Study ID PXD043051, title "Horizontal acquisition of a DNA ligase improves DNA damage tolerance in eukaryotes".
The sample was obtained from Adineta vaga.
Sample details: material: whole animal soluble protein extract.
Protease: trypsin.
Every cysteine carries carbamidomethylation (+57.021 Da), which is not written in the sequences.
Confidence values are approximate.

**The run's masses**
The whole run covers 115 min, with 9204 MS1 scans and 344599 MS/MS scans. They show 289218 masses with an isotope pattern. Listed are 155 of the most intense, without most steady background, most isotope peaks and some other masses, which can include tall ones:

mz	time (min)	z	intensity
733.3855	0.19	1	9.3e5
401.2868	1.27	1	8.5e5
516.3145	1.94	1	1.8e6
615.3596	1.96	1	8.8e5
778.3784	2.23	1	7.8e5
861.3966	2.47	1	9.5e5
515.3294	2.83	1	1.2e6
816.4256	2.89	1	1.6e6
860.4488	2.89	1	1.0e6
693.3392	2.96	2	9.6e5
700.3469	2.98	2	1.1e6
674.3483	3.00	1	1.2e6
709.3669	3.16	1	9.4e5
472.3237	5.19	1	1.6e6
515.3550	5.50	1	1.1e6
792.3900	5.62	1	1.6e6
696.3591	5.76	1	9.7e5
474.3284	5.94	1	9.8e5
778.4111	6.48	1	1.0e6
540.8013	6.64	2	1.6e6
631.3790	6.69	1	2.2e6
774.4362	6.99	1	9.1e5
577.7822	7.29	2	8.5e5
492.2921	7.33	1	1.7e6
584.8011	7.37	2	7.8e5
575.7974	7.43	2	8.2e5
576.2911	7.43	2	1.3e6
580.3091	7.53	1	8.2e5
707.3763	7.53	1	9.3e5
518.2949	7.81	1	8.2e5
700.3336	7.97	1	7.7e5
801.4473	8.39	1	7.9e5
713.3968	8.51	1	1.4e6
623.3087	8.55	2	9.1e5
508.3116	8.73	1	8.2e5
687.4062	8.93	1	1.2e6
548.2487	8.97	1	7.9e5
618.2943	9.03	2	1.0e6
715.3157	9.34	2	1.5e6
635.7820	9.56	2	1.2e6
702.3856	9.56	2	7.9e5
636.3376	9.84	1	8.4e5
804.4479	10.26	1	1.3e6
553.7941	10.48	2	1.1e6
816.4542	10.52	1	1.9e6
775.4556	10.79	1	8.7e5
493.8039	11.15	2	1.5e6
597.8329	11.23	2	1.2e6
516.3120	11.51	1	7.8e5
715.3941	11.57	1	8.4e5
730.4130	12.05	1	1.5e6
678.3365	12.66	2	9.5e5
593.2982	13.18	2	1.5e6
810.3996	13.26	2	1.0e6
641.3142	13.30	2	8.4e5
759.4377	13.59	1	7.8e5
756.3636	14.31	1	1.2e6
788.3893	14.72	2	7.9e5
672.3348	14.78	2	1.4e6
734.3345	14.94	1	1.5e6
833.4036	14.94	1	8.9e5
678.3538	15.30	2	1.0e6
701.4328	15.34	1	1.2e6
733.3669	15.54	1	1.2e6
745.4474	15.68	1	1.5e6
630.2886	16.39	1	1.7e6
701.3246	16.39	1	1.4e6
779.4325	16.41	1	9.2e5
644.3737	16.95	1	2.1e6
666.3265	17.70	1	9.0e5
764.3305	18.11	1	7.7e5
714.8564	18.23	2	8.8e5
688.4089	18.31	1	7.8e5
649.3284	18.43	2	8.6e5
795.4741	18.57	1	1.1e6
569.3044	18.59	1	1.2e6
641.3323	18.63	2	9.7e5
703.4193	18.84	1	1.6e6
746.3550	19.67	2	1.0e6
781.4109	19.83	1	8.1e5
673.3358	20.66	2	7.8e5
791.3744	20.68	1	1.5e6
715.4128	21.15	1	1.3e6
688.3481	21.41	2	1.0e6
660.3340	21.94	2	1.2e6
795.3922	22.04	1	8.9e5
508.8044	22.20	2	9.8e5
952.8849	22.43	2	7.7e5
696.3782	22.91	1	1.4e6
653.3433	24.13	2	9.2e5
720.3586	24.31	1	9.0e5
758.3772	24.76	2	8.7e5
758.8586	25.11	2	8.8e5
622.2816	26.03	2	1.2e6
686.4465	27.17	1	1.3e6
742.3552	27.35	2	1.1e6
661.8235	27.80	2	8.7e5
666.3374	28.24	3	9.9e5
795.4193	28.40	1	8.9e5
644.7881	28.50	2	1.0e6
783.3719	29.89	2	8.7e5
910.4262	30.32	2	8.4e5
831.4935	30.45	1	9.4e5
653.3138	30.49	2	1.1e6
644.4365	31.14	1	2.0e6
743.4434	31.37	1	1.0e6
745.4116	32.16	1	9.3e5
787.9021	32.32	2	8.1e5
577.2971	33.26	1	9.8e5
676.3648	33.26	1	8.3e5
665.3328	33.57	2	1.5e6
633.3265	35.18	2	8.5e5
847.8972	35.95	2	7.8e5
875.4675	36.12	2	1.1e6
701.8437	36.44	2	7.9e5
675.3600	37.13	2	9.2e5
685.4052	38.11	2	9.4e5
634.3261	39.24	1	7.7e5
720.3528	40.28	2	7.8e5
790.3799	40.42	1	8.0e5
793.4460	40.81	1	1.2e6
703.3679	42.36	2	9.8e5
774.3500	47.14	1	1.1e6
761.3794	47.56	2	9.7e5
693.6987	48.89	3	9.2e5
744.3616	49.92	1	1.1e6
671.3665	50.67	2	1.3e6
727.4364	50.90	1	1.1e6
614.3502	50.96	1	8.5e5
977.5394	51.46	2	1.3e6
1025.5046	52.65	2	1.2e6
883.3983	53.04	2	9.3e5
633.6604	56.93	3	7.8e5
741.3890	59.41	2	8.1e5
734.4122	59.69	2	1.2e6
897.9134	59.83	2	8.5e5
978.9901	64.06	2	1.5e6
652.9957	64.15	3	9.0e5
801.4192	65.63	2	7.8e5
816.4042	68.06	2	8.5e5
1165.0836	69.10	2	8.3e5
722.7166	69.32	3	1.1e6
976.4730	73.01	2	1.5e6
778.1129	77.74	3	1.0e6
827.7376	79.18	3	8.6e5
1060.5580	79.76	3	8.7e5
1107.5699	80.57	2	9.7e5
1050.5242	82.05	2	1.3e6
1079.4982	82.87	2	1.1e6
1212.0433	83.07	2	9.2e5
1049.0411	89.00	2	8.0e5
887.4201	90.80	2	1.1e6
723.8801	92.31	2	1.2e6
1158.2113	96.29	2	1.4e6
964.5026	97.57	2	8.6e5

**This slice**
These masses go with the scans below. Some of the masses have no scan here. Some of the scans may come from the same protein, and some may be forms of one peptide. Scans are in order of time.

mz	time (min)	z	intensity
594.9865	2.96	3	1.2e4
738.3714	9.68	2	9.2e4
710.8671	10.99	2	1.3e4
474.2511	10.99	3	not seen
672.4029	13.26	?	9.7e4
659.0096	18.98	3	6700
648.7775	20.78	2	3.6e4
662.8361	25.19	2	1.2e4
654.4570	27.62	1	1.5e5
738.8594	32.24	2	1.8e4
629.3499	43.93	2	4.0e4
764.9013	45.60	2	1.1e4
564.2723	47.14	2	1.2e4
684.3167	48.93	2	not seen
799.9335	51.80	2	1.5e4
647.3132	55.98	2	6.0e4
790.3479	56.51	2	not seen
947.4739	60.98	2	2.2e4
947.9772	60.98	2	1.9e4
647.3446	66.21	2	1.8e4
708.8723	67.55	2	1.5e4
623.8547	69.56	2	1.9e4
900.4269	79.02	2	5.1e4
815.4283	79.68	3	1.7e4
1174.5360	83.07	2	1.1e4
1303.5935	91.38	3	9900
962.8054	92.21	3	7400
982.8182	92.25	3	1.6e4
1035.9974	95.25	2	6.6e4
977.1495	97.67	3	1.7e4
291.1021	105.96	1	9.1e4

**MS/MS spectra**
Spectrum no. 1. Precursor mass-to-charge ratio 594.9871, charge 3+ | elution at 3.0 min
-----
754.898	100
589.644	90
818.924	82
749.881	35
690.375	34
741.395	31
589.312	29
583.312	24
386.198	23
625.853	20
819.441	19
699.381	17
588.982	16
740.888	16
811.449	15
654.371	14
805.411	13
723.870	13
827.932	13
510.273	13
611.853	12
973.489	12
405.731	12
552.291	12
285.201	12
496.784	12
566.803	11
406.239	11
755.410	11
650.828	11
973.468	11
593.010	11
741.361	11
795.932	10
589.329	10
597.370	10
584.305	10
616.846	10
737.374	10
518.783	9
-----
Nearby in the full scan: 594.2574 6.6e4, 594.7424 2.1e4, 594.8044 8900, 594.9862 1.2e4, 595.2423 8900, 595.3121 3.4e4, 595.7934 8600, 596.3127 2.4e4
Interpreted peaks:
* 973.489 = y8
* 650.828 = y11^2+
* 749.881 = y13^2+
* 827.932 = y14^2+
* 552.291 = y14^3+
* 285.201 = b2
* 654.371 = b6
* 518.783 = b9^2+
* 625.853 = b11^2+
* 690.375 = b12^2+
* 754.898 = b13^2+
* 818.924 = b14^2+
* 741.361 = y13-NH3^2+
* 510.273 = b9-NH3^2+
* 616.846 = b11-H2O^2+
* 588.982 = precursor-H2O^3+
* 589.312 = precursor-NH3^3+
Candidate peptides:
1. KRPTGNRPELTEEQK [99%]

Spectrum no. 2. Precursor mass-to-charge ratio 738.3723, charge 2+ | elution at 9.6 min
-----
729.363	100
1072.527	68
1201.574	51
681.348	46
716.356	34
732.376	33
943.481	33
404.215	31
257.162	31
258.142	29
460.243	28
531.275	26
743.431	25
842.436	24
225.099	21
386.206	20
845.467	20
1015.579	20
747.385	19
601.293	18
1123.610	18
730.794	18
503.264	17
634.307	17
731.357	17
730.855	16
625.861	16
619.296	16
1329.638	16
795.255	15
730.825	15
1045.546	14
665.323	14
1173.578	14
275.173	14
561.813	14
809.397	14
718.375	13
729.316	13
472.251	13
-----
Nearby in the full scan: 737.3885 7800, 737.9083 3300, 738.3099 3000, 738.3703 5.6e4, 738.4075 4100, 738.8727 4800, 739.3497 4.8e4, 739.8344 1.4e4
Interpreted peaks:
* 275.173 = y2
* 404.215 = y3
* 634.307 = y5
* 747.385 = y6
* 503.264 = b5
* 729.363 = b7
* 842.436 = b8
* 943.481 = b9
* 472.251 = b9^2+
* 1072.527 = b10
* 1201.574 = b11
* 601.293 = b11^2+
* 1329.638 = b12
* 665.323 = b12^2+
* 257.162 = y2-H2O
* 258.142 = y2-NH3
* 386.206 = y3-H2O
* 1173.578 = a11
Candidate peptides:
1. TTGSRPELTEEQK [99%]

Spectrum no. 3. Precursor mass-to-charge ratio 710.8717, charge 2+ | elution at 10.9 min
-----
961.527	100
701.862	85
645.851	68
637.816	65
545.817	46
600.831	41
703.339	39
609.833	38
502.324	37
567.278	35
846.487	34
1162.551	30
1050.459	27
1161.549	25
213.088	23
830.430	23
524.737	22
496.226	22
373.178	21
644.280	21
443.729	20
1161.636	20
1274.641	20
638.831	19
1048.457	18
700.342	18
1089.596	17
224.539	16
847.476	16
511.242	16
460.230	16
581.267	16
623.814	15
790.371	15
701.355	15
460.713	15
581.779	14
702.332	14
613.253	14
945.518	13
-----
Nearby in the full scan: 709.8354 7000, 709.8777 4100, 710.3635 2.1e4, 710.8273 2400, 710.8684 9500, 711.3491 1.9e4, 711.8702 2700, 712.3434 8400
Interpreted peaks:
* 502.324 = y4
* 846.487 = y7
* 961.527 = y8
* 1089.596 = y9
* 609.833 = y10^2+
* 460.230 = b4
* 790.371 = b7
* 1048.457 = b9
* 524.737 = b9^2+
* 1161.549 = b10
* 581.267 = b10^2+
* 1274.641 = b11
* 637.816 = b11^2+
* 600.831 = y10-H2O^2+
* 644.280 = b6-H2O
* 701.862 = precursor-H2O^2+
* 1162.551 = b10 iso1
Candidate peptides:
1. MAEKDSKEEILK [99%]

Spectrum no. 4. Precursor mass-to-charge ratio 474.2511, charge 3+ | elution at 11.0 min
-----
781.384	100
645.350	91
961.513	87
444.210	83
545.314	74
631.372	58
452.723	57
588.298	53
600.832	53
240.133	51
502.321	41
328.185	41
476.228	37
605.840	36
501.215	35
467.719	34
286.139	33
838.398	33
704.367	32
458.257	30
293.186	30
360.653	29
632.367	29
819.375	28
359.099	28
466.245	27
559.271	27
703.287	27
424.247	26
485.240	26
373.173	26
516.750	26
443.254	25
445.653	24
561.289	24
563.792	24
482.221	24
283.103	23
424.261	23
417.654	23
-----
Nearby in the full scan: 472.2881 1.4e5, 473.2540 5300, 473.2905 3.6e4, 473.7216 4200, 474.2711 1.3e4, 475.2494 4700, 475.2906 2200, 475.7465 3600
Interpreted peaks:
* 502.321 = y4
* 631.372 = y5
* 961.513 = y8
* 545.314 = y9^2+
* 645.350 = y11^2+
* 600.832 = y10-H2O^2+
* 373.173 = internal EKD
* 444.210 = internal AEKD
Candidate peptides:
1. MAEKDSKEEILK [90%]

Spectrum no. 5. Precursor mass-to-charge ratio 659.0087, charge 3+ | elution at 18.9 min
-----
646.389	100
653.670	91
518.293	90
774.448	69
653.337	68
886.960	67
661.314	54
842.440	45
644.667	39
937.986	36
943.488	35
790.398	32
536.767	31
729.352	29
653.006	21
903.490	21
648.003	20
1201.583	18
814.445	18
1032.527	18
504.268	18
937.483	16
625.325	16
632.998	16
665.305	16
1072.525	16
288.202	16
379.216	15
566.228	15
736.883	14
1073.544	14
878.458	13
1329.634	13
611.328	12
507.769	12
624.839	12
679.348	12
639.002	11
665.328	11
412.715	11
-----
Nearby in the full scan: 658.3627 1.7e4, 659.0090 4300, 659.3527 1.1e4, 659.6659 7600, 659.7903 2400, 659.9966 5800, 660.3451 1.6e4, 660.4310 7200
Relative to scan 2, the neutral mass is about 499.27 Da heavier. The peaks in common include scan 2's b7, b8, b9, b10 and b12. Shifted by that mass: scan 2's y2 to 774.448 (y6 here), y3 to 903.490 (y7 here).
Interpreted peaks:
* 288.202 = y2
* 518.293 = y4
* 646.389 = y5
* 774.448 = y6
* 903.490 = y7
* 1032.527 = y8
* 736.883 = y12^2+
* 886.960 = y15^2+
* 937.483 = y16^2+
* 625.325 = y16^3+
* 729.352 = b7
* 842.440 = b8
* 943.488 = b9
* 1072.525 = b10
* 536.767 = b10^2+
* 1329.634 = b12
* 379.216 = y6-NH3^2+
* 507.769 = y8-H2O^2+
* 679.348 = y11-H2O^2+
* 412.715 = b8-H2O^2+
* 814.445 = a8
* 653.006 = precursor-H2O^3+
* 653.337 = precursor-NH3^3+
* 653.670 = precursor-NH3^3+ iso1
Candidate peptides:
1. TTGSRPELTEEQKTEIR [99%]

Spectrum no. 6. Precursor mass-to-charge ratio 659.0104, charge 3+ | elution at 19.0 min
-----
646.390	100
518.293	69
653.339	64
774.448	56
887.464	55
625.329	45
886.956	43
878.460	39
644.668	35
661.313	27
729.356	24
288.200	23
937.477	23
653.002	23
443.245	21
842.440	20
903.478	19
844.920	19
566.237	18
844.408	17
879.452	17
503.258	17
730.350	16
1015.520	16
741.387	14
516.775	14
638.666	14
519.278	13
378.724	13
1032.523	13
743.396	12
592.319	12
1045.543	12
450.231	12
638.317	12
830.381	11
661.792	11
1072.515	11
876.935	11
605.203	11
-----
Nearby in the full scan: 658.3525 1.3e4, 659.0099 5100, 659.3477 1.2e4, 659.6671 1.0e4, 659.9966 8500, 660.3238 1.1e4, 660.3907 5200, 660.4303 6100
Same precursor as scan 5 and at about the same time. Shared peaks include scan 5's y2, y4, y5, y6, y7, y8, y15^2+ and y16^2+.
Interpreted peaks:
* 288.200 = y2
* 518.293 = y4
* 646.390 = y5
* 774.448 = y6
* 903.478 = y7
* 1032.523 = y8
* 516.775 = y8^2+
* 886.956 = y15^2+
* 937.477 = y16^2+
* 503.258 = b5
* 729.356 = b7
* 842.440 = b8
* 1072.515 = b10
* 844.408 = b15^2+
* 378.724 = y6-H2O^2+
* 443.245 = y7-H2O^2+
* 1015.520 = y8-NH3
* 878.460 = y15-NH3^2+
* 653.002 = precursor-H2O^3+
* 653.339 = precursor-NH3^3+
* 887.464 = y15^2+ iso1
Candidate peptides:
1. TTGSRPELTEEQKTEIR [99%]

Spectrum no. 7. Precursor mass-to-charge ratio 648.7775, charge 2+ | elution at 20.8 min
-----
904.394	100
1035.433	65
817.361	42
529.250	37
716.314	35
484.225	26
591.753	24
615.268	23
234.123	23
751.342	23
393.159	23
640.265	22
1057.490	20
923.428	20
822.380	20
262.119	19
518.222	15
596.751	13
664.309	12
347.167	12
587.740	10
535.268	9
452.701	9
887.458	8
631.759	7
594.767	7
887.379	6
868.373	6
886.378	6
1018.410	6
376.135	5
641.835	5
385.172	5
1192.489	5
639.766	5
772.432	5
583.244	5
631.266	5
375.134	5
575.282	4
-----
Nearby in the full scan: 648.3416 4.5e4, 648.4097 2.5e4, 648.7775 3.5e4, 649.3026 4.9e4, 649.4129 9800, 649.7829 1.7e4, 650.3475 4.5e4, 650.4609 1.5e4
Interpreted peaks:
* 347.167 = y3
* 484.225 = y4
* 615.268 = y5
* 716.314 = y6
* 817.361 = y7
* 904.394 = y8
* 452.701 = y8^2+
* 1035.433 = y9
* 518.222 = y9^2+
* 591.753 = y10^2+
* 262.119 = b2
* 393.159 = b3
* 886.378 = y8-H2O
* 1018.410 = y9-NH3
* 583.244 = y10-NH3^2+
* 376.135 = b3-NH3
* 234.123 = a2
* 639.766 = precursor-H2O^2+
* 640.265 = precursor-NH3^2+
* 887.379 = y8-H2O iso1
Candidate peptides:
1. NFMSTTMHGDR [99%]

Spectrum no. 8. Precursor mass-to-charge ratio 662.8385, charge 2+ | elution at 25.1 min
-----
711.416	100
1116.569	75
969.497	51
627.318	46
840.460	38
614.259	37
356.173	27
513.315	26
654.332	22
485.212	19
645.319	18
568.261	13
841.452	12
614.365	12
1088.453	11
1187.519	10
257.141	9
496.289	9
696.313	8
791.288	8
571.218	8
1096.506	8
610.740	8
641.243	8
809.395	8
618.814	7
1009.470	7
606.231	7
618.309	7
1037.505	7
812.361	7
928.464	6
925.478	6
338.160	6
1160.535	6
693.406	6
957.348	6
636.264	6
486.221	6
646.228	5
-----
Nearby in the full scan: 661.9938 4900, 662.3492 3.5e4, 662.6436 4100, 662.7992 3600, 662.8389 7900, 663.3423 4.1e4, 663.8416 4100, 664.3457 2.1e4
Interpreted peaks:
* 513.315 = y4
* 614.365 = y5
* 711.416 = y6
* 840.460 = y7
* 969.497 = y8
* 1116.569 = y9
* 627.318 = y10^2+
* 356.173 = b3
* 485.212 = b4
* 614.259 = b5
* 812.361 = b7
* 496.289 = y4-NH3
* 693.406 = y6-H2O
* 618.309 = y10-H2O^2+
* 338.160 = b3-H2O
* 654.332 = precursor-NH3^2+
* 618.814 = y10-H2O^2+ iso1
Candidate peptides:
1. AHFEEPTPIQR [99%]

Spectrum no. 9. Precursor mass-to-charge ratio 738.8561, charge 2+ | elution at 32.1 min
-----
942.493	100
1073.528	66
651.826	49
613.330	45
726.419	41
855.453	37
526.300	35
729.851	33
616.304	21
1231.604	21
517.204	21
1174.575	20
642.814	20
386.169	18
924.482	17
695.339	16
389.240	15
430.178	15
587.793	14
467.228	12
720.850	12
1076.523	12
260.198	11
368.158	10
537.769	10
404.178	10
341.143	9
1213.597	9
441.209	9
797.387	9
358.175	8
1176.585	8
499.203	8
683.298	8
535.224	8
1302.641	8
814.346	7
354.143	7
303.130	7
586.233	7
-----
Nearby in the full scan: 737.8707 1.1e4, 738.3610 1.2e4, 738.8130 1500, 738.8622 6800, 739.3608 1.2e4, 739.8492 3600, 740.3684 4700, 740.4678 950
Interpreted peaks:
* 260.198 = y2
* 389.240 = y3
* 526.300 = y4
* 613.330 = y5
* 726.419 = y6
* 855.453 = y7
* 942.493 = y8
* 1073.528 = y9
* 1174.575 = y10
* 587.793 = y10^2+
* 1231.604 = y11
* 616.304 = y11^2+
* 1302.641 = y12
* 651.826 = y12^2+
* 695.339 = y13^2+
* 303.130 = b4
* 404.178 = b5
* 535.224 = b6
* 924.482 = y8-H2O
* 1213.597 = y11-H2O
* 642.814 = y12-H2O^2+
* 386.169 = b5-H2O
* 517.204 = b6-H2O
* 729.851 = precursor-H2O^2+
* 354.143 = internal SHE
* 467.228 = internal ELSH
Candidate peptides:
1. SSAGTMSELSHELK [99%]

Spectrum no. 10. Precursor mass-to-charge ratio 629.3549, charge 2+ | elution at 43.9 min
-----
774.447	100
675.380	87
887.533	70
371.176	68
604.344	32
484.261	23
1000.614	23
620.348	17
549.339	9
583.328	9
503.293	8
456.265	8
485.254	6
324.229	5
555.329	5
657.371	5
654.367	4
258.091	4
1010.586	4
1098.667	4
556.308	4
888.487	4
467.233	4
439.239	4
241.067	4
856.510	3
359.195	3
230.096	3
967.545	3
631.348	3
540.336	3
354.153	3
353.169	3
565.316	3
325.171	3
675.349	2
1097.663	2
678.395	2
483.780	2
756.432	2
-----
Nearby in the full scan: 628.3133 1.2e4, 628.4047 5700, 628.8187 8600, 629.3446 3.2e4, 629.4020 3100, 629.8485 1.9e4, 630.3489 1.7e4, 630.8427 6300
Interpreted peaks:
* 503.293 = y5
* 604.344 = y6
* 675.380 = y7
* 774.447 = y8
* 887.533 = y9
* 1000.614 = y10
* 1097.663 = y11
* 549.339 = y11^2+
* 258.091 = b2
* 371.176 = b3
* 484.261 = b4
* 583.328 = b5
* 654.367 = b6
* 657.371 = y7-H2O
* 756.432 = y8-H2O
* 540.336 = y11-H2O^2+
* 353.169 = b3-H2O
* 565.316 = b5-H2O
* 230.096 = a2
* 456.265 = a4
* 620.348 = precursor-H2O^2+
* 324.229 = internal PIL
* 359.195 = internal VATS
Candidate peptides:
1. CPILVATSVAAR [99%]

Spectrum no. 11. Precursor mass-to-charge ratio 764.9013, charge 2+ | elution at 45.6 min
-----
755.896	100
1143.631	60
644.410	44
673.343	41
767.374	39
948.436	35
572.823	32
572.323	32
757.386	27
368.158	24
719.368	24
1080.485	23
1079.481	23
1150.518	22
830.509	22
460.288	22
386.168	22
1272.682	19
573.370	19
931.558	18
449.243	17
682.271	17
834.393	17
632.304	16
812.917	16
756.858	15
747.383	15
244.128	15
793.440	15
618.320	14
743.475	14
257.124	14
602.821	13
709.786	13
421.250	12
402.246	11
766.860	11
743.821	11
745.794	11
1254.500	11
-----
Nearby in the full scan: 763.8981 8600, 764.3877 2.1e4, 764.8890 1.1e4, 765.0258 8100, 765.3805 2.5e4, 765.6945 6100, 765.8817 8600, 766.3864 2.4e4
Interpreted peaks:
* 460.288 = y4
* 573.370 = y5
* 644.410 = y6
* 743.475 = y7
* 830.509 = y8
* 931.558 = y9
* 1143.631 = y11
* 572.323 = y11^2+
* 1272.682 = y12
* 257.124 = b2
* 386.168 = b3
* 368.158 = b3-H2O
* 682.271 = b6-NH3
* 755.896 = precursor-H2O^2+
* 572.823 = y11^2+ iso1
Candidate peptides:
1. QQEPDTSVAITAIR [99%]

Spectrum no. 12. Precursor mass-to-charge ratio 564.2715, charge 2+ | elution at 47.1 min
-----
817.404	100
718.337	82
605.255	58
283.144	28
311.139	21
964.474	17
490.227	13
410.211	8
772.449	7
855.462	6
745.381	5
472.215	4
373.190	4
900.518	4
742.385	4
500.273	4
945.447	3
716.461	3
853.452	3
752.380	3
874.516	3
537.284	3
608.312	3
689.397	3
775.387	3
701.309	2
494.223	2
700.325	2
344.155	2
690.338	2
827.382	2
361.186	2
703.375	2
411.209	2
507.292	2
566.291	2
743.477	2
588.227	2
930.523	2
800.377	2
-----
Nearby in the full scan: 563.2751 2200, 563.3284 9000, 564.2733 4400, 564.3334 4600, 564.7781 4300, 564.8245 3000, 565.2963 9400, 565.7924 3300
Interpreted peaks:
* 361.186 = y3
* 490.227 = y4
* 605.255 = y5
* 718.337 = y6
* 817.404 = y7
* 964.474 = y8
* 311.139 = b2
* 410.211 = b3
* 344.155 = y3-NH3
* 472.215 = y4-H2O
* 588.227 = y5-NH3
* 700.325 = y6-H2O
* 701.309 = y6-NH3
* 800.377 = y7-NH3
* 283.144 = a2
Candidate peptides:
1. YFVLDEADR [99%]

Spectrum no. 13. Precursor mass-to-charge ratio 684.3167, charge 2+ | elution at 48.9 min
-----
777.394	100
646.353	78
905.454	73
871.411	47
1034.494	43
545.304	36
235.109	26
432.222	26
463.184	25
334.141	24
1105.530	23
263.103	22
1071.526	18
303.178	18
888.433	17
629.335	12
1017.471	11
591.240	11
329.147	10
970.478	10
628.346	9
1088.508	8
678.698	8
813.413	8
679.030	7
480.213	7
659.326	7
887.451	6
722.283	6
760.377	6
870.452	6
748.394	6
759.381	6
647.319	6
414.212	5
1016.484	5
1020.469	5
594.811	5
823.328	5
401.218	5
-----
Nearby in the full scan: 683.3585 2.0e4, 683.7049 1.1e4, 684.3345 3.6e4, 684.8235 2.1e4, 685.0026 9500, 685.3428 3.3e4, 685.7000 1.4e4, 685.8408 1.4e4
Interpreted peaks: none made
Candidate peptides: no peptide assigned

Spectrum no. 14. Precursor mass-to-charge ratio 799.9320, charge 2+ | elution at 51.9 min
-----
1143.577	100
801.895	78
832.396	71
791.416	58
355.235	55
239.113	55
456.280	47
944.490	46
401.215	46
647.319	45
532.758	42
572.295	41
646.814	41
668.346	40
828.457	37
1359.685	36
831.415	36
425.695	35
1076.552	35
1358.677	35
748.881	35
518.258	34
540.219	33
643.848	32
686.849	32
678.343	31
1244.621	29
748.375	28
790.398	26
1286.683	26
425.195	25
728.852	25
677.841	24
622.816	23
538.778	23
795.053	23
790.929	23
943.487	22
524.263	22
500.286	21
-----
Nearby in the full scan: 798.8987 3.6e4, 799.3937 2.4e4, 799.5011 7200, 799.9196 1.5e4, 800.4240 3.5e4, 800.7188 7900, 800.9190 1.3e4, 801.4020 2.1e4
Interpreted peaks: none made
Candidate peptides: unidentified
A peptide near this m/z would explain some peaks: THWDIDTNLVPER (2+), giving b2 239.113, y3 401.215, b3 425.195, y4 500.286, b4 540.219, y7 828.457, y8 943.487

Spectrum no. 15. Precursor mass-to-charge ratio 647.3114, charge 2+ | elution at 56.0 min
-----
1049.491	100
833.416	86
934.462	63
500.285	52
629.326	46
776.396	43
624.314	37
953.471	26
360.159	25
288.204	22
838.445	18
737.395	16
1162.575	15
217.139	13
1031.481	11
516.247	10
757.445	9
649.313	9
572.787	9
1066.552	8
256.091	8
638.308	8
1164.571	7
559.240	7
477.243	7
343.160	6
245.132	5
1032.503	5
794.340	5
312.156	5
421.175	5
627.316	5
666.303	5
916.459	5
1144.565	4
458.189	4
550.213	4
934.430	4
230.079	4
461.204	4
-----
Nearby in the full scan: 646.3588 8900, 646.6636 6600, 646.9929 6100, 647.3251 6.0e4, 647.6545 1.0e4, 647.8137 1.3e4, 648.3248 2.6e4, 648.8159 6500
Interpreted peaks:
* 288.204 = y2
* 500.285 = y4
* 629.326 = y5
* 776.396 = y6
* 833.416 = y7
* 934.462 = y8
* 1049.491 = y9
* 1162.575 = y10
* 245.132 = b2
* 360.159 = b3
* 461.204 = b4
* 794.340 = b7
* 916.459 = y8-H2O
* 1031.481 = y9-H2O
* 516.247 = y9-H2O^2+
* 1144.565 = y10-H2O
* 572.787 = y10-H2O^2+
* 217.139 = a2
* 638.308 = precursor-H2O^2+
* 421.175 = internal DTGF
Candidate peptides:
1. MLDTGFEPDIR [99%]

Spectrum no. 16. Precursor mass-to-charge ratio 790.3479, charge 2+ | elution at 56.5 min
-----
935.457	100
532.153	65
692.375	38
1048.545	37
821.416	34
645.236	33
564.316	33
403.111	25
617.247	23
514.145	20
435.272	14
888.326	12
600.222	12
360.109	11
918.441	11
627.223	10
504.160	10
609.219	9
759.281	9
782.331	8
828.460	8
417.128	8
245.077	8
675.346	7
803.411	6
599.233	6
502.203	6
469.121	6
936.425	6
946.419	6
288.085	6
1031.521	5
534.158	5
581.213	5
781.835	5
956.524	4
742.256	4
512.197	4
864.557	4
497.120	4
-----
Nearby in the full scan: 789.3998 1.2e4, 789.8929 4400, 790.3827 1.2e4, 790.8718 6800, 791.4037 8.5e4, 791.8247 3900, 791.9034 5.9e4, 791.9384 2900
Interpreted peaks:
* 435.272 = y3
* 564.316 = y4
* 692.375 = y5
* 821.416 = y6
* 935.457 = y7
* 1048.545 = y8
* 288.085 = b3
* 403.111 = b4
* 532.153 = b5
* 645.236 = b6
* 759.281 = b7
* 888.326 = b8
* 675.346 = y5-NH3
* 803.411 = y6-H2O
* 918.441 = y7-NH3
* 1031.521 = y8-NH3
* 514.145 = b5-H2O
* 627.223 = b6-H2O
* 742.256 = b7-NH3
* 504.160 = a5
* 617.247 = a6
* 781.835 = precursor-NH3^2+
* 245.077 = internal DE
* 417.128 = internal GDDE
* 782.331 = precursor-NH3^2+ iso1
Candidate peptides:
1. DGDDEINEQEFLR [99%]

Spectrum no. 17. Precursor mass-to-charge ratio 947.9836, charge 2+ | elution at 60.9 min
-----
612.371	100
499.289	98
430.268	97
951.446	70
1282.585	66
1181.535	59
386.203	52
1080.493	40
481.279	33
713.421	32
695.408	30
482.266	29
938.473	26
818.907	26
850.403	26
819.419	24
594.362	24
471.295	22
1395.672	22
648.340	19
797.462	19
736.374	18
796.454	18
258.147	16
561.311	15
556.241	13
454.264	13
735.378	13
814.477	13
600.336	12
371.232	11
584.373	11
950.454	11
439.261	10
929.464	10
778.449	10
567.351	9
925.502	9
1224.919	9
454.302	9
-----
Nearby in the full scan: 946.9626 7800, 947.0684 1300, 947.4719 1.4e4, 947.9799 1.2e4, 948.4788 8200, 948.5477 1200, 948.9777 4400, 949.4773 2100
Interpreted peaks:
* 430.268 = y4
* 561.311 = y5
* 648.340 = y6
* 735.378 = y7
* 850.403 = y8
* 951.446 = y9
* 1080.493 = y10
* 1181.535 = y11
* 1282.585 = y12
* 1395.672 = y13
* 818.907 = y15^2+
* 258.147 = b3
* 386.203 = b4
* 499.289 = b5
* 612.371 = b6
* 713.421 = b7
* 814.477 = b8
* 481.279 = b5-H2O
* 482.266 = b5-NH3
* 594.362 = b6-H2O
* 695.408 = b7-H2O
* 796.454 = b8-H2O
* 925.502 = b9-H2O
* 471.295 = a5
* 938.473 = precursor-H2O^2+
* 454.302 = internal VQLL
* 797.462 = b8-H2O iso1
Candidate peptides:
1. SAVQLLTTQ(deam)TDSSMPSVK isolated at M+1 [90%]

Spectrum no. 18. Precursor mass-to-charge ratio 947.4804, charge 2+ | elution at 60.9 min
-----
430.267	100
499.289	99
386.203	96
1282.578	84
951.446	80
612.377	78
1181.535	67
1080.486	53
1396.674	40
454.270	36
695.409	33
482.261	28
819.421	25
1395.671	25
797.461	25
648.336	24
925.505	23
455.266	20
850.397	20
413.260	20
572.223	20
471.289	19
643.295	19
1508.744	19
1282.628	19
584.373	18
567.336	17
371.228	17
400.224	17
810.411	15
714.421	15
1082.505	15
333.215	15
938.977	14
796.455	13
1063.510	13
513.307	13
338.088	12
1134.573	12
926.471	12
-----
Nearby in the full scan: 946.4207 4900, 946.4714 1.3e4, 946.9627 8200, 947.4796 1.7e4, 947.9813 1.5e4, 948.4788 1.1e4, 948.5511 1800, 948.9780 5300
Interpreted peaks:
* 333.215 = y3
* 430.267 = y4
* 648.336 = y6
* 850.397 = y8
* 951.446 = y9
* 1080.486 = y10
* 1181.535 = y11
* 1282.578 = y12
* 1395.671 = y13
* 1508.744 = y14
* 386.203 = b4
* 499.289 = b5
* 612.377 = b6
* 810.411 = y15-NH3^2+
* 482.261 = b5-NH3
* 695.409 = b7-H2O
* 796.455 = b8-H2O
* 925.505 = b9-H2O
* 926.471 = b9-NH3
* 471.289 = a5
* 584.373 = a6
* 938.977 = precursor-NH3^2+
* 1396.674 = y13 iso1
Candidate peptides:
1. SAVQLLTTQ(deam)TDSSMPSVK [99%]

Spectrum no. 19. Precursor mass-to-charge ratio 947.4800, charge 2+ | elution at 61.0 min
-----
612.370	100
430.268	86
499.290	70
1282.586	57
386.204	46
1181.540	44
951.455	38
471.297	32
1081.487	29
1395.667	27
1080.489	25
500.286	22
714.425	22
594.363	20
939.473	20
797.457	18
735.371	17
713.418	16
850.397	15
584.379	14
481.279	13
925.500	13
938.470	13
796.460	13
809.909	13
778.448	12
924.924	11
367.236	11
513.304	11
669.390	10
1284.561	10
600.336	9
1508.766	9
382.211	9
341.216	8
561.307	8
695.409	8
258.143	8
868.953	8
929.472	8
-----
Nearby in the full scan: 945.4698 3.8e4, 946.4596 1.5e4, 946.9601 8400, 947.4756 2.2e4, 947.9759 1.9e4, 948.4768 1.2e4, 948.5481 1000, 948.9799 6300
The same precursor as scan 18 and at about the same time. Recurring here: scan 18's y4, y8, y9, y10, y11, y12, y13 and y14.
Interpreted peaks:
* 430.268 = y4
* 561.307 = y5
* 735.371 = y7
* 850.397 = y8
* 951.455 = y9
* 1080.489 = y10
* 1181.540 = y11
* 1282.586 = y12
* 1395.667 = y13
* 1508.766 = y14
* 258.143 = b3
* 386.204 = b4
* 499.290 = b5
* 612.370 = b6
* 713.418 = b7
* 809.909 = y15-H2O^2+
* 481.279 = b5-H2O
* 594.363 = b6-H2O
* 695.409 = b7-H2O
* 796.460 = b8-H2O
* 925.500 = b9-H2O
* 584.379 = a6
* 938.470 = precursor-H2O^2+
* 341.216 = internal VQL
* 1081.487 = y10 iso1
Candidate peptides:
1. SAVQLLTTQ(deam)TDSSMPSVK [99%]

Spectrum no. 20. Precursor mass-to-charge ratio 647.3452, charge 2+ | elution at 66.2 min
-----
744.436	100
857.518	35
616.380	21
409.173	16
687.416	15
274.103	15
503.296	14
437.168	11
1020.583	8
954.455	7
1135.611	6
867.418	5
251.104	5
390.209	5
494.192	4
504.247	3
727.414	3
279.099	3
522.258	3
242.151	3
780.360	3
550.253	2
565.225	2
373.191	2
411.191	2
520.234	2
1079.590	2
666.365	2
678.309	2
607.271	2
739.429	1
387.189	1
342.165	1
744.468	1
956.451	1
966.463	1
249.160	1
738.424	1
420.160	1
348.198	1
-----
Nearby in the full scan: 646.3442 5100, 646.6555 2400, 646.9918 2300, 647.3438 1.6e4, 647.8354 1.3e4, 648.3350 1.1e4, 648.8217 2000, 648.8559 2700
Interpreted peaks:
* 390.209 = y3
* 503.296 = y4
* 616.380 = y5
* 687.416 = y6
* 744.436 = y7
* 857.518 = y8
* 1020.583 = y9
* 1135.611 = y10
* 274.103 = b3
* 437.168 = b4
* 550.253 = b5
* 607.271 = b6
* 678.309 = b7
* 727.414 = y7-NH3
* 409.173 = a4
* 522.258 = a5
* 242.151 = internal IGA
* 251.104 = internal DY-CO
* 279.099 = internal DY
Candidate peptides:
1. SADYIGALLSQR [99%]

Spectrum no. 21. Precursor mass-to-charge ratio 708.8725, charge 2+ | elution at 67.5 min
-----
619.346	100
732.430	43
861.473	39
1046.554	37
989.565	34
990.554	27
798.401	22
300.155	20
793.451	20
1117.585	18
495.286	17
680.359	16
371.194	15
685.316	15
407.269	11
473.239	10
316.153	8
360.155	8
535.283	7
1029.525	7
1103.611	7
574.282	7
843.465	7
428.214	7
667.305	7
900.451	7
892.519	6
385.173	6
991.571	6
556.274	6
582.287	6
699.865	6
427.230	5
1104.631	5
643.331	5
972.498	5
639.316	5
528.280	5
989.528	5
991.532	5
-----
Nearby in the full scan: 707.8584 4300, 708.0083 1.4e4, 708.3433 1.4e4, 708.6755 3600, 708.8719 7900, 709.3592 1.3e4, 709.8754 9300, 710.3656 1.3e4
Interpreted peaks:
* 407.269 = y3
* 732.430 = y6
* 861.473 = y7
* 989.528 = y8
* 1046.554 = y9
* 1117.585 = y10
* 300.155 = b3
* 371.194 = b4
* 428.214 = b5
* 556.274 = b6
* 685.316 = b7
* 843.465 = y7-H2O
* 972.498 = y8-NH3
* 1029.525 = y9-NH3
* 643.331 = y12-H2O^2+
* 667.305 = b7-H2O
* 528.280 = a6
* 699.865 = precursor-H2O^2+
* 473.239 = internal VPEF
Candidate peptides:
1. LGEAGQEVPEFLK [98%]

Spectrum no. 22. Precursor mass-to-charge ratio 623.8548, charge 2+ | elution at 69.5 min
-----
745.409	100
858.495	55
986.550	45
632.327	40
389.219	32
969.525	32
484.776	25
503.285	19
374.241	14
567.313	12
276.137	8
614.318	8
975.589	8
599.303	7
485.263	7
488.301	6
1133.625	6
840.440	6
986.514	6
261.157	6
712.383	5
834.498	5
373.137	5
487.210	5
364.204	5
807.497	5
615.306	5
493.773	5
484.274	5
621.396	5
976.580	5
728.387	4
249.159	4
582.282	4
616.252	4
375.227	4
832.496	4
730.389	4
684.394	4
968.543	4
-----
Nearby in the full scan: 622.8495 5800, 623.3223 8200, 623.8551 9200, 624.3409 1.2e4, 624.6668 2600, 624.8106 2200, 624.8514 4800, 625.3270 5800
Interpreted peaks:
* 374.241 = y3
* 503.285 = y4
* 632.327 = y5
* 745.409 = y6
* 858.495 = y7
* 986.550 = y8
* 493.773 = y8^2+
* 1133.625 = y9
* 567.313 = y9^2+
* 261.157 = b2
* 389.219 = b3
* 485.263 = y4-H2O
* 614.318 = y5-H2O
* 615.306 = y5-NH3
* 728.387 = y6-NH3
* 364.204 = y6-H2O^2+
* 968.543 = y8-H2O
* 969.525 = y8-NH3
* 484.776 = y8-H2O^2+
* 276.137 = internal FQ
* 373.137 = internal EEN
* 484.274 = internal QLLE
Candidate peptides:
1. LFQLLEENLK [98%]

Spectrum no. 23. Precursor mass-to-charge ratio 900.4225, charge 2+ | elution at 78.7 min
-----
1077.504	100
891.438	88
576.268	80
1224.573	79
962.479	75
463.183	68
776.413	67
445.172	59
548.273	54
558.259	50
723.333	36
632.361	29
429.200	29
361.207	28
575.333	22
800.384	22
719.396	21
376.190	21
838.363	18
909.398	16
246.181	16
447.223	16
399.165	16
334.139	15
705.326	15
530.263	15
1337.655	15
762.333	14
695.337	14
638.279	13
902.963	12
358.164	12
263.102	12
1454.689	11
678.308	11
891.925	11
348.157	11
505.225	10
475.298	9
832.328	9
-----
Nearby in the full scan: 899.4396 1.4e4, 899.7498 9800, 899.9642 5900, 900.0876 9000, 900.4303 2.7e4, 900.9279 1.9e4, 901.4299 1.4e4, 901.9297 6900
Interpreted peaks:
* 246.181 = y2
* 361.207 = y3
* 575.333 = y5
* 632.361 = y6
* 719.396 = y7
* 776.413 = y8
* 891.438 = y9
* 962.479 = y10
* 1077.504 = y11
* 1224.573 = y12
* 1337.655 = y13
* 800.384 = y15^2+
* 348.157 = b3
* 463.183 = b4
* 576.268 = b5
* 723.333 = b6
* 838.363 = b7
* 909.398 = b8
* 445.172 = b4-H2O
* 558.259 = b5-H2O
* 705.326 = b6-H2O
* 548.273 = a5
* 695.337 = a6
* 263.102 = internal FD
* 334.139 = internal AFD
* 447.223 = internal AFDL
Candidate peptides:
1. EAFDLFDADGSGTIDVK [99%]

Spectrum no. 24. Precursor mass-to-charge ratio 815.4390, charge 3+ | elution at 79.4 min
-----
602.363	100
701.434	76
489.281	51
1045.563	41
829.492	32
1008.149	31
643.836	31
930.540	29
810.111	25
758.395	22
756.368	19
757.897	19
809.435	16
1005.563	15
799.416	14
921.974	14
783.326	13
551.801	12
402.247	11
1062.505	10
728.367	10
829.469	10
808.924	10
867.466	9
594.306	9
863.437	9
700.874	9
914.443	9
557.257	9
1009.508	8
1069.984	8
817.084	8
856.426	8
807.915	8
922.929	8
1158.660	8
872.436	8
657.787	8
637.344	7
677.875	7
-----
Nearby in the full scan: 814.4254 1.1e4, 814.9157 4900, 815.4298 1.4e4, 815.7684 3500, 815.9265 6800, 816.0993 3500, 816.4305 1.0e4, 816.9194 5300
Interpreted peaks:
* 402.247 = y3
* 489.281 = y4
* 602.363 = y5
* 701.434 = y6
* 829.492 = y7
* 930.540 = y8
* 1045.563 = y9
* 1158.660 = y10
* 643.836 = b11^2+
* 757.897 = b13^2+
* 872.436 = b15^2+
* 921.974 = b16^2+
* 728.367 = y13-NH3^2+
* 799.416 = b14-H2O^2+
* 863.437 = b15-H2O^2+
* 809.435 = precursor-H2O^3+
* 758.395 = b13^2+ iso1
Candidate peptides:
1. VKPIELYEEANLDTQVLSNIR [90%]

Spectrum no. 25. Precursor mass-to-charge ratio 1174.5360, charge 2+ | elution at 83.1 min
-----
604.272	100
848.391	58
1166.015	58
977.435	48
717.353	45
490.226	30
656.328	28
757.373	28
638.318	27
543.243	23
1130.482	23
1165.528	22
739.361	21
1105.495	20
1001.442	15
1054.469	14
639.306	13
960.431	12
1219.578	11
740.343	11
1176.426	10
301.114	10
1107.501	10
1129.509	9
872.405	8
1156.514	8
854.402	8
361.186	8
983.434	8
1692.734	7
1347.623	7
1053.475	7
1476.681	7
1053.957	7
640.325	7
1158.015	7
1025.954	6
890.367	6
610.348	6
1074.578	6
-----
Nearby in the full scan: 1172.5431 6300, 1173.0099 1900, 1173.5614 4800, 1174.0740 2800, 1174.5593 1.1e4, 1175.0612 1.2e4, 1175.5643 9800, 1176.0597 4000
Interpreted peaks:
* 361.186 = y3
* 490.226 = y4
* 604.272 = y5
* 717.353 = y6
* 848.391 = y7
* 977.435 = y8
* 1105.495 = y9
* 1347.623 = y11
* 1476.681 = y12
* 1692.734 = y14
* 960.431 = y16^2+
* 1053.475 = y18^2+
* 543.243 = b5
* 656.328 = b6
* 757.373 = b7
* 872.405 = b8
* 1001.442 = b9
* 1130.482 = b10
* 638.318 = b6-H2O
* 639.306 = b6-NH3
* 739.361 = b7-H2O
* 740.343 = b7-NH3
* 854.402 = b8-H2O
* 983.434 = b9-H2O
* 1165.528 = precursor-H2O^2+
* 1166.015 = precursor-NH3^2+
* 301.114 = internal GEN
Candidate peptides:
1. ELGENLTDEELQEMINEADR [99%]

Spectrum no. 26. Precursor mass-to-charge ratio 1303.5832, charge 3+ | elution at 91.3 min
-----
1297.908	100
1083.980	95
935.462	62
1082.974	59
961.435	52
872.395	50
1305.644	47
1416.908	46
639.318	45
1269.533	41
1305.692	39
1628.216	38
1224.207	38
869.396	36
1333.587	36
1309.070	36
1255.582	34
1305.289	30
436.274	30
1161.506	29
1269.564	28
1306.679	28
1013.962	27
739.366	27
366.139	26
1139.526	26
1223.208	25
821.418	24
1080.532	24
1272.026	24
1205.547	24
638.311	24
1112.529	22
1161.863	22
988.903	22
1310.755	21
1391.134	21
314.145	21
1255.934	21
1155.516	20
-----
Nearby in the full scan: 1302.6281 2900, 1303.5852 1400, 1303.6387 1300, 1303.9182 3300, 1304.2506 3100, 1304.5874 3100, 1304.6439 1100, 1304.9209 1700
Interpreted peaks:
* 821.418 = y6
* 935.462 = y7
* 961.435 = y16^2+
* 1082.974 = y18^2+
* 1139.526 = y19^2+
* 1269.564 = y21^2+
* 1333.587 = y22^2+
* 872.395 = b8
* 1309.070 = b23^2+
* 638.311 = b6-H2O
* 739.366 = b7-H2O
* 1297.908 = precursor-NH3^3+
Candidate peptides:
1. ELGENLTDEELQEMINEADRDGDDEINEQEFLR [90%]

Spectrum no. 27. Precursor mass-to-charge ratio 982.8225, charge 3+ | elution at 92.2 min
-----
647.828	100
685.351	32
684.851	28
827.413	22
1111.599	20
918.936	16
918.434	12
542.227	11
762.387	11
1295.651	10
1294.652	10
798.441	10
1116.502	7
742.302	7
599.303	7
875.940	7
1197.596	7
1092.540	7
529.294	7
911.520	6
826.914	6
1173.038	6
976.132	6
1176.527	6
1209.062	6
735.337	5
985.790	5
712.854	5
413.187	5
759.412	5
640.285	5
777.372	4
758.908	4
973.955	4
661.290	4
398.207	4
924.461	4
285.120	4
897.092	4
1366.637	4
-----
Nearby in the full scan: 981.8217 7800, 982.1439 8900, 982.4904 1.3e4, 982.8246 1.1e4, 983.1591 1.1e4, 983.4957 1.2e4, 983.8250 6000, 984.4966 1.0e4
Interpreted peaks:
* 1197.596 = y9
* 599.303 = y9^2+
* 1294.652 = y10
* 647.828 = y10^2+
* 918.434 = y14^2+
* 685.351 = b6
* 798.441 = b7
* 911.520 = b8
* 1111.599 = b10
* 762.387 = b13^2+
* 826.914 = b14^2+
* 973.955 = y15-H2O^2+
* 542.227 = internal EPWE
* 918.936 = y14^2+ iso1
* 1295.651 = y10 iso1
Candidate peptides:
1. ALKEENLLAEPWEEPPPFYEEFIR [90%]

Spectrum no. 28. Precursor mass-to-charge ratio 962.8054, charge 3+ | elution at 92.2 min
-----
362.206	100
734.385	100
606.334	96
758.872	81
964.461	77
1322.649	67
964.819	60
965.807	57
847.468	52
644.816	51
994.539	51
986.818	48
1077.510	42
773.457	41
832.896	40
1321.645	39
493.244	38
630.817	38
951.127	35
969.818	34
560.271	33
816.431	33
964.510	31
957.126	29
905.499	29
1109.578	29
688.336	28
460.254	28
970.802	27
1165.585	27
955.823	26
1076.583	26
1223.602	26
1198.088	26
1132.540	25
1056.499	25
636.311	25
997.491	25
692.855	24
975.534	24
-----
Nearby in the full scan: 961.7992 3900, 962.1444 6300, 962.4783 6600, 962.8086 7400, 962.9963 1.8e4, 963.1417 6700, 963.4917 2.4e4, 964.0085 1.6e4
Interpreted peaks:
* 362.206 = y3
* 493.244 = y4
* 606.334 = y5
* 734.385 = y6
* 847.468 = y7
* 994.539 = y8
* 1109.578 = y9
* 1223.602 = y10
* 1321.645 = y23^2+
* 560.271 = b5
* 688.336 = b6
* 816.431 = b7
* 644.816 = b12^2+
* 758.872 = b14^2+
* 636.311 = b12-NH3^2+
* 692.855 = b13-NH3^2+
* 1132.540 = b20-NH3^2+
* 957.126 = precursor-NH3^3+
Candidate peptides:
1. MISDIQKENAGTIDFNDFLQLMSQK [95%]
Likely also present: NDANPQTHAFVTSPDLVTAMILSGDLR (3+), giving y4 460.254, y7 773.457, y9 975.534, y10 1076.583

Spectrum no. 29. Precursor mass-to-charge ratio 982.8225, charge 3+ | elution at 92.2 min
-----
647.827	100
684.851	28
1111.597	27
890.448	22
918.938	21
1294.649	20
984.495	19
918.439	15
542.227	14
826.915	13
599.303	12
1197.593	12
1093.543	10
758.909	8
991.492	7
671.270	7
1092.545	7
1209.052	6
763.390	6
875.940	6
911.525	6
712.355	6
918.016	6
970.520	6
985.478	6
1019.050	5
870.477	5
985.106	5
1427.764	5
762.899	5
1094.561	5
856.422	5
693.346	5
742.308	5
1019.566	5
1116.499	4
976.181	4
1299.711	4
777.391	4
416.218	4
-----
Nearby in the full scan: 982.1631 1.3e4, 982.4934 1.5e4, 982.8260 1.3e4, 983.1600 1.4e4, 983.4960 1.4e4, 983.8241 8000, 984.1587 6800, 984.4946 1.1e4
Same precursor as scan 27 and at about the same time. Recurring here: that scan's b8, b10, b14^2+, y9, y9^2+, y10, y10^2+ and y14^2+.
Interpreted peaks:
* 856.422 = y6
* 1197.593 = y9
* 599.303 = y9^2+
* 1294.649 = y10
* 647.827 = y10^2+
* 712.355 = y11^2+
* 918.439 = y14^2+
* 911.525 = b8
* 1111.597 = b10
* 826.915 = b14^2+
* 985.478 = y7-H2O
* 1094.561 = b10-NH3
* 542.227 = internal EPWE
* 918.938 = y14^2+ iso1
Candidate peptides:
1. ALKEENLLAEPWEEPPPFYEEFIR [90%]

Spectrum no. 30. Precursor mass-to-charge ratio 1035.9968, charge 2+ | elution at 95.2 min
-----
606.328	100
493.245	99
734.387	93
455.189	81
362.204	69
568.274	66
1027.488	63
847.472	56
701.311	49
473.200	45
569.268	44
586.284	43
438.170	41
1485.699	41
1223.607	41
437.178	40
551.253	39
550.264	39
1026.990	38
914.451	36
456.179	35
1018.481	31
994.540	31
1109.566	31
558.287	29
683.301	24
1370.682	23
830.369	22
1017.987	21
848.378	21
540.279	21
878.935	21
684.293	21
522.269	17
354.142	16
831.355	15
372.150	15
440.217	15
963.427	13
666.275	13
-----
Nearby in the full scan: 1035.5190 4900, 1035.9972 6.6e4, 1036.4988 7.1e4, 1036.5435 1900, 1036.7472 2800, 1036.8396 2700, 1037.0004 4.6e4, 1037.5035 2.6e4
Against scan 28, this peptide measures about 815.42 Da lighter. Shared peaks include scan 28's y3, y4, y5, y6, y7, y8, y9 and y10.
Interpreted peaks:
* 362.204 = y3
* 493.245 = y4
* 606.328 = y5
* 734.387 = y6
* 847.472 = y7
* 994.540 = y8
* 1109.566 = y9
* 1223.607 = y10
* 1370.682 = y11
* 1485.699 = y12
* 878.935 = y15^2+
* 914.451 = y16^2+
* 372.150 = b4
* 473.200 = b5
* 586.284 = b6
* 701.311 = b7
* 848.378 = b8
* 354.142 = b4-H2O
* 455.189 = b5-H2O
* 568.274 = b6-H2O
* 683.301 = b7-H2O
* 830.369 = b8-H2O
* 831.355 = b8-NH3
* 558.287 = a6
* 1026.990 = precursor-H2O^2+
* 1027.488 = precursor-NH3^2+
Candidate peptides:
1. ENAGTIDFNDFLQLMSQK [99%]

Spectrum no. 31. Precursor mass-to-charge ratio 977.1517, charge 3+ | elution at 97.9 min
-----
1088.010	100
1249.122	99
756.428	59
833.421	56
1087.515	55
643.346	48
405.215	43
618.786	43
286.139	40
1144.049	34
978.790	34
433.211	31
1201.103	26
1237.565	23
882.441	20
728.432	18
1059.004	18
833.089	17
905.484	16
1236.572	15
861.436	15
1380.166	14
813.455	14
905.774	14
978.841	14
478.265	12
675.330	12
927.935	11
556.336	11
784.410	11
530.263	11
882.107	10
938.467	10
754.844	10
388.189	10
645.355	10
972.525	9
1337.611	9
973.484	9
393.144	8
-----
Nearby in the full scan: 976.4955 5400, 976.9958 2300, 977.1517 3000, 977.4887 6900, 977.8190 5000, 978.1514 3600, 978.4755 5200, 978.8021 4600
Interpreted peaks:
* 1236.572 = y10
* 618.786 = y10^2+
* 675.330 = y11^2+
* 927.935 = y15^2+
* 1059.004 = y17^2+
* 1087.515 = y18^2+
* 1144.049 = y19^2+
* 1249.122 = y21^2+
* 882.107 = y22^3+
* 1380.166 = y23^2+
* 286.139 = b3
* 433.211 = b4
* 530.263 = b5
* 643.346 = b6
* 756.428 = b7
* 813.455 = b8
* 405.215 = a4
* 728.432 = a7
* 393.144 = internal NYD
* 882.441 = y22^3+ iso1
* 1088.010 = y18^2+ iso1
* 1237.565 = y10 iso1
Candidate peptides:
1. GLDFPLIGYVINYDLPDSSDFYIHR [90%]

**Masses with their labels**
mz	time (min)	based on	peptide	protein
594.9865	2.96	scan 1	KRPTGNRPELTEEQK	a variant or close relative of EF-hand domain-containing protein (A0A814T5M4)
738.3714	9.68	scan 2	TTGSRPELTEEQK	EF-hand domain-containing protein (A0A814T5M4)
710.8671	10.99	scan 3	MAEKDSKEEILK	EF-hand domain-containing protein (A0A814T5M4)
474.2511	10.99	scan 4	MAEKDSKEEILK	EF-hand domain-containing protein (A0A814T5M4)
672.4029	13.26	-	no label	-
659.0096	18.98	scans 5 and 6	TTGSRPELTEEQKTEIR	EF-hand domain-containing protein (A0A814T5M4)
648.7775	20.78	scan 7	NFMSTTMHGDR	RNA helicase (A0A814ACH4)
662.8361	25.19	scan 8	AHFEEPTPIQR	RNA helicase (A0A814ACH4)
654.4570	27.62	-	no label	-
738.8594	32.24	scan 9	SSAGTMSELSHELK	Translation initiation factor eIF2B subunit alpha (A0A814CR74)
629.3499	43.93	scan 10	CPILVATSVAAR	RNA helicase (A0A814ACH4)
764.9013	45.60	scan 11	QQEPDTSVAITAIR	Translation initiation factor eIF2B subunit alpha (A0A814CR74)
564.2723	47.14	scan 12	YFVLDEADR	RNA helicase (A0A814ACH4)
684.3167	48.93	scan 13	no label	-
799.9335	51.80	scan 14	no label	-
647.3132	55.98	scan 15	MLDTGFEPDIR	RNA helicase (A0A814ACH4)
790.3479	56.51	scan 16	DGDDEINEQEFLR	EF-hand domain-containing protein (A0A814T5M4)
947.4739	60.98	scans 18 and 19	SAVQLLTTQ(deam)TDSSMPSVK	Translation initiation factor eIF2B subunit alpha (A0A814CR74)
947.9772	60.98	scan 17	SAVQLLTTQ(deam)TDSSMPSVK isolated at M+1	Translation initiation factor eIF2B subunit alpha (A0A814CR74)
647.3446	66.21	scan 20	SADYIGALLSQR	RNA helicase (A0A814ACH4)
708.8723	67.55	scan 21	LGEAGQEVPEFLK	RNA helicase (A0A814ACH4)
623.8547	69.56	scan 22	LFQLLEENLK	RNA helicase (A0A814ACH4)
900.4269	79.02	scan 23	EAFDLFDADGSGTIDVK	EF-hand domain-containing protein (A0A814T5M4)
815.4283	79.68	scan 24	VKPIELYEEANLDTQVLSNIR	RNA helicase (A0A814ACH4)
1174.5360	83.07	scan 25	ELGENLTDEELQEMINEADR	EF-hand domain-containing protein (A0A814T5M4)
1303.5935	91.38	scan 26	ELGENLTDEELQEMINEADRDGDDEINEQEFLR	EF-hand domain-containing protein (A0A814T5M4)
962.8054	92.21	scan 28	MISDIQKENAGTIDFNDFLQLMSQK	EF-hand domain-containing protein (A0A814T5M4)
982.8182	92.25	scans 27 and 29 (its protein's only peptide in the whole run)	ALKEENLLAEPWEEPPPFYEEFIR	ABM domain-containing protein (A0A815J1L0) (rests on one peptide)
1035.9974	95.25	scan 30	ENAGTIDFNDFLQLMSQK	EF-hand domain-containing protein (A0A814T5M4)
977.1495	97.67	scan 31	GLDFPLIGYVINYDLPDSSDFYIHR	a variant or close relative of RNA helicase (A0A814ACH4)
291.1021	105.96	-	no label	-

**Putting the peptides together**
- Scans 1, 2, 3, 4, 5, 6, 16, 23, 25, 26, 28 and 30: 10 peptides of EF-hand domain-containing protein (IZO911_LOCUS26061, A0A814T5M4, Adineta steineri) or of its close relatives.
- Scans 7, 8, 10, 12, 15, 20, 21, 22, 24 and 31: 10 peptides of RNA helicase (EDS130_LOCUS10239, A0A814ACH4, Adineta ricciae) or of its close relatives.
- Scans 9, 11, 17, 18 and 19: 3 peptides of Translation initiation factor eIF2B subunit alpha (EDS130_LOCUS11986, A0A814CR74, Adineta ricciae). These scans cover residues 30-43 and 52-83 of its 320 residues.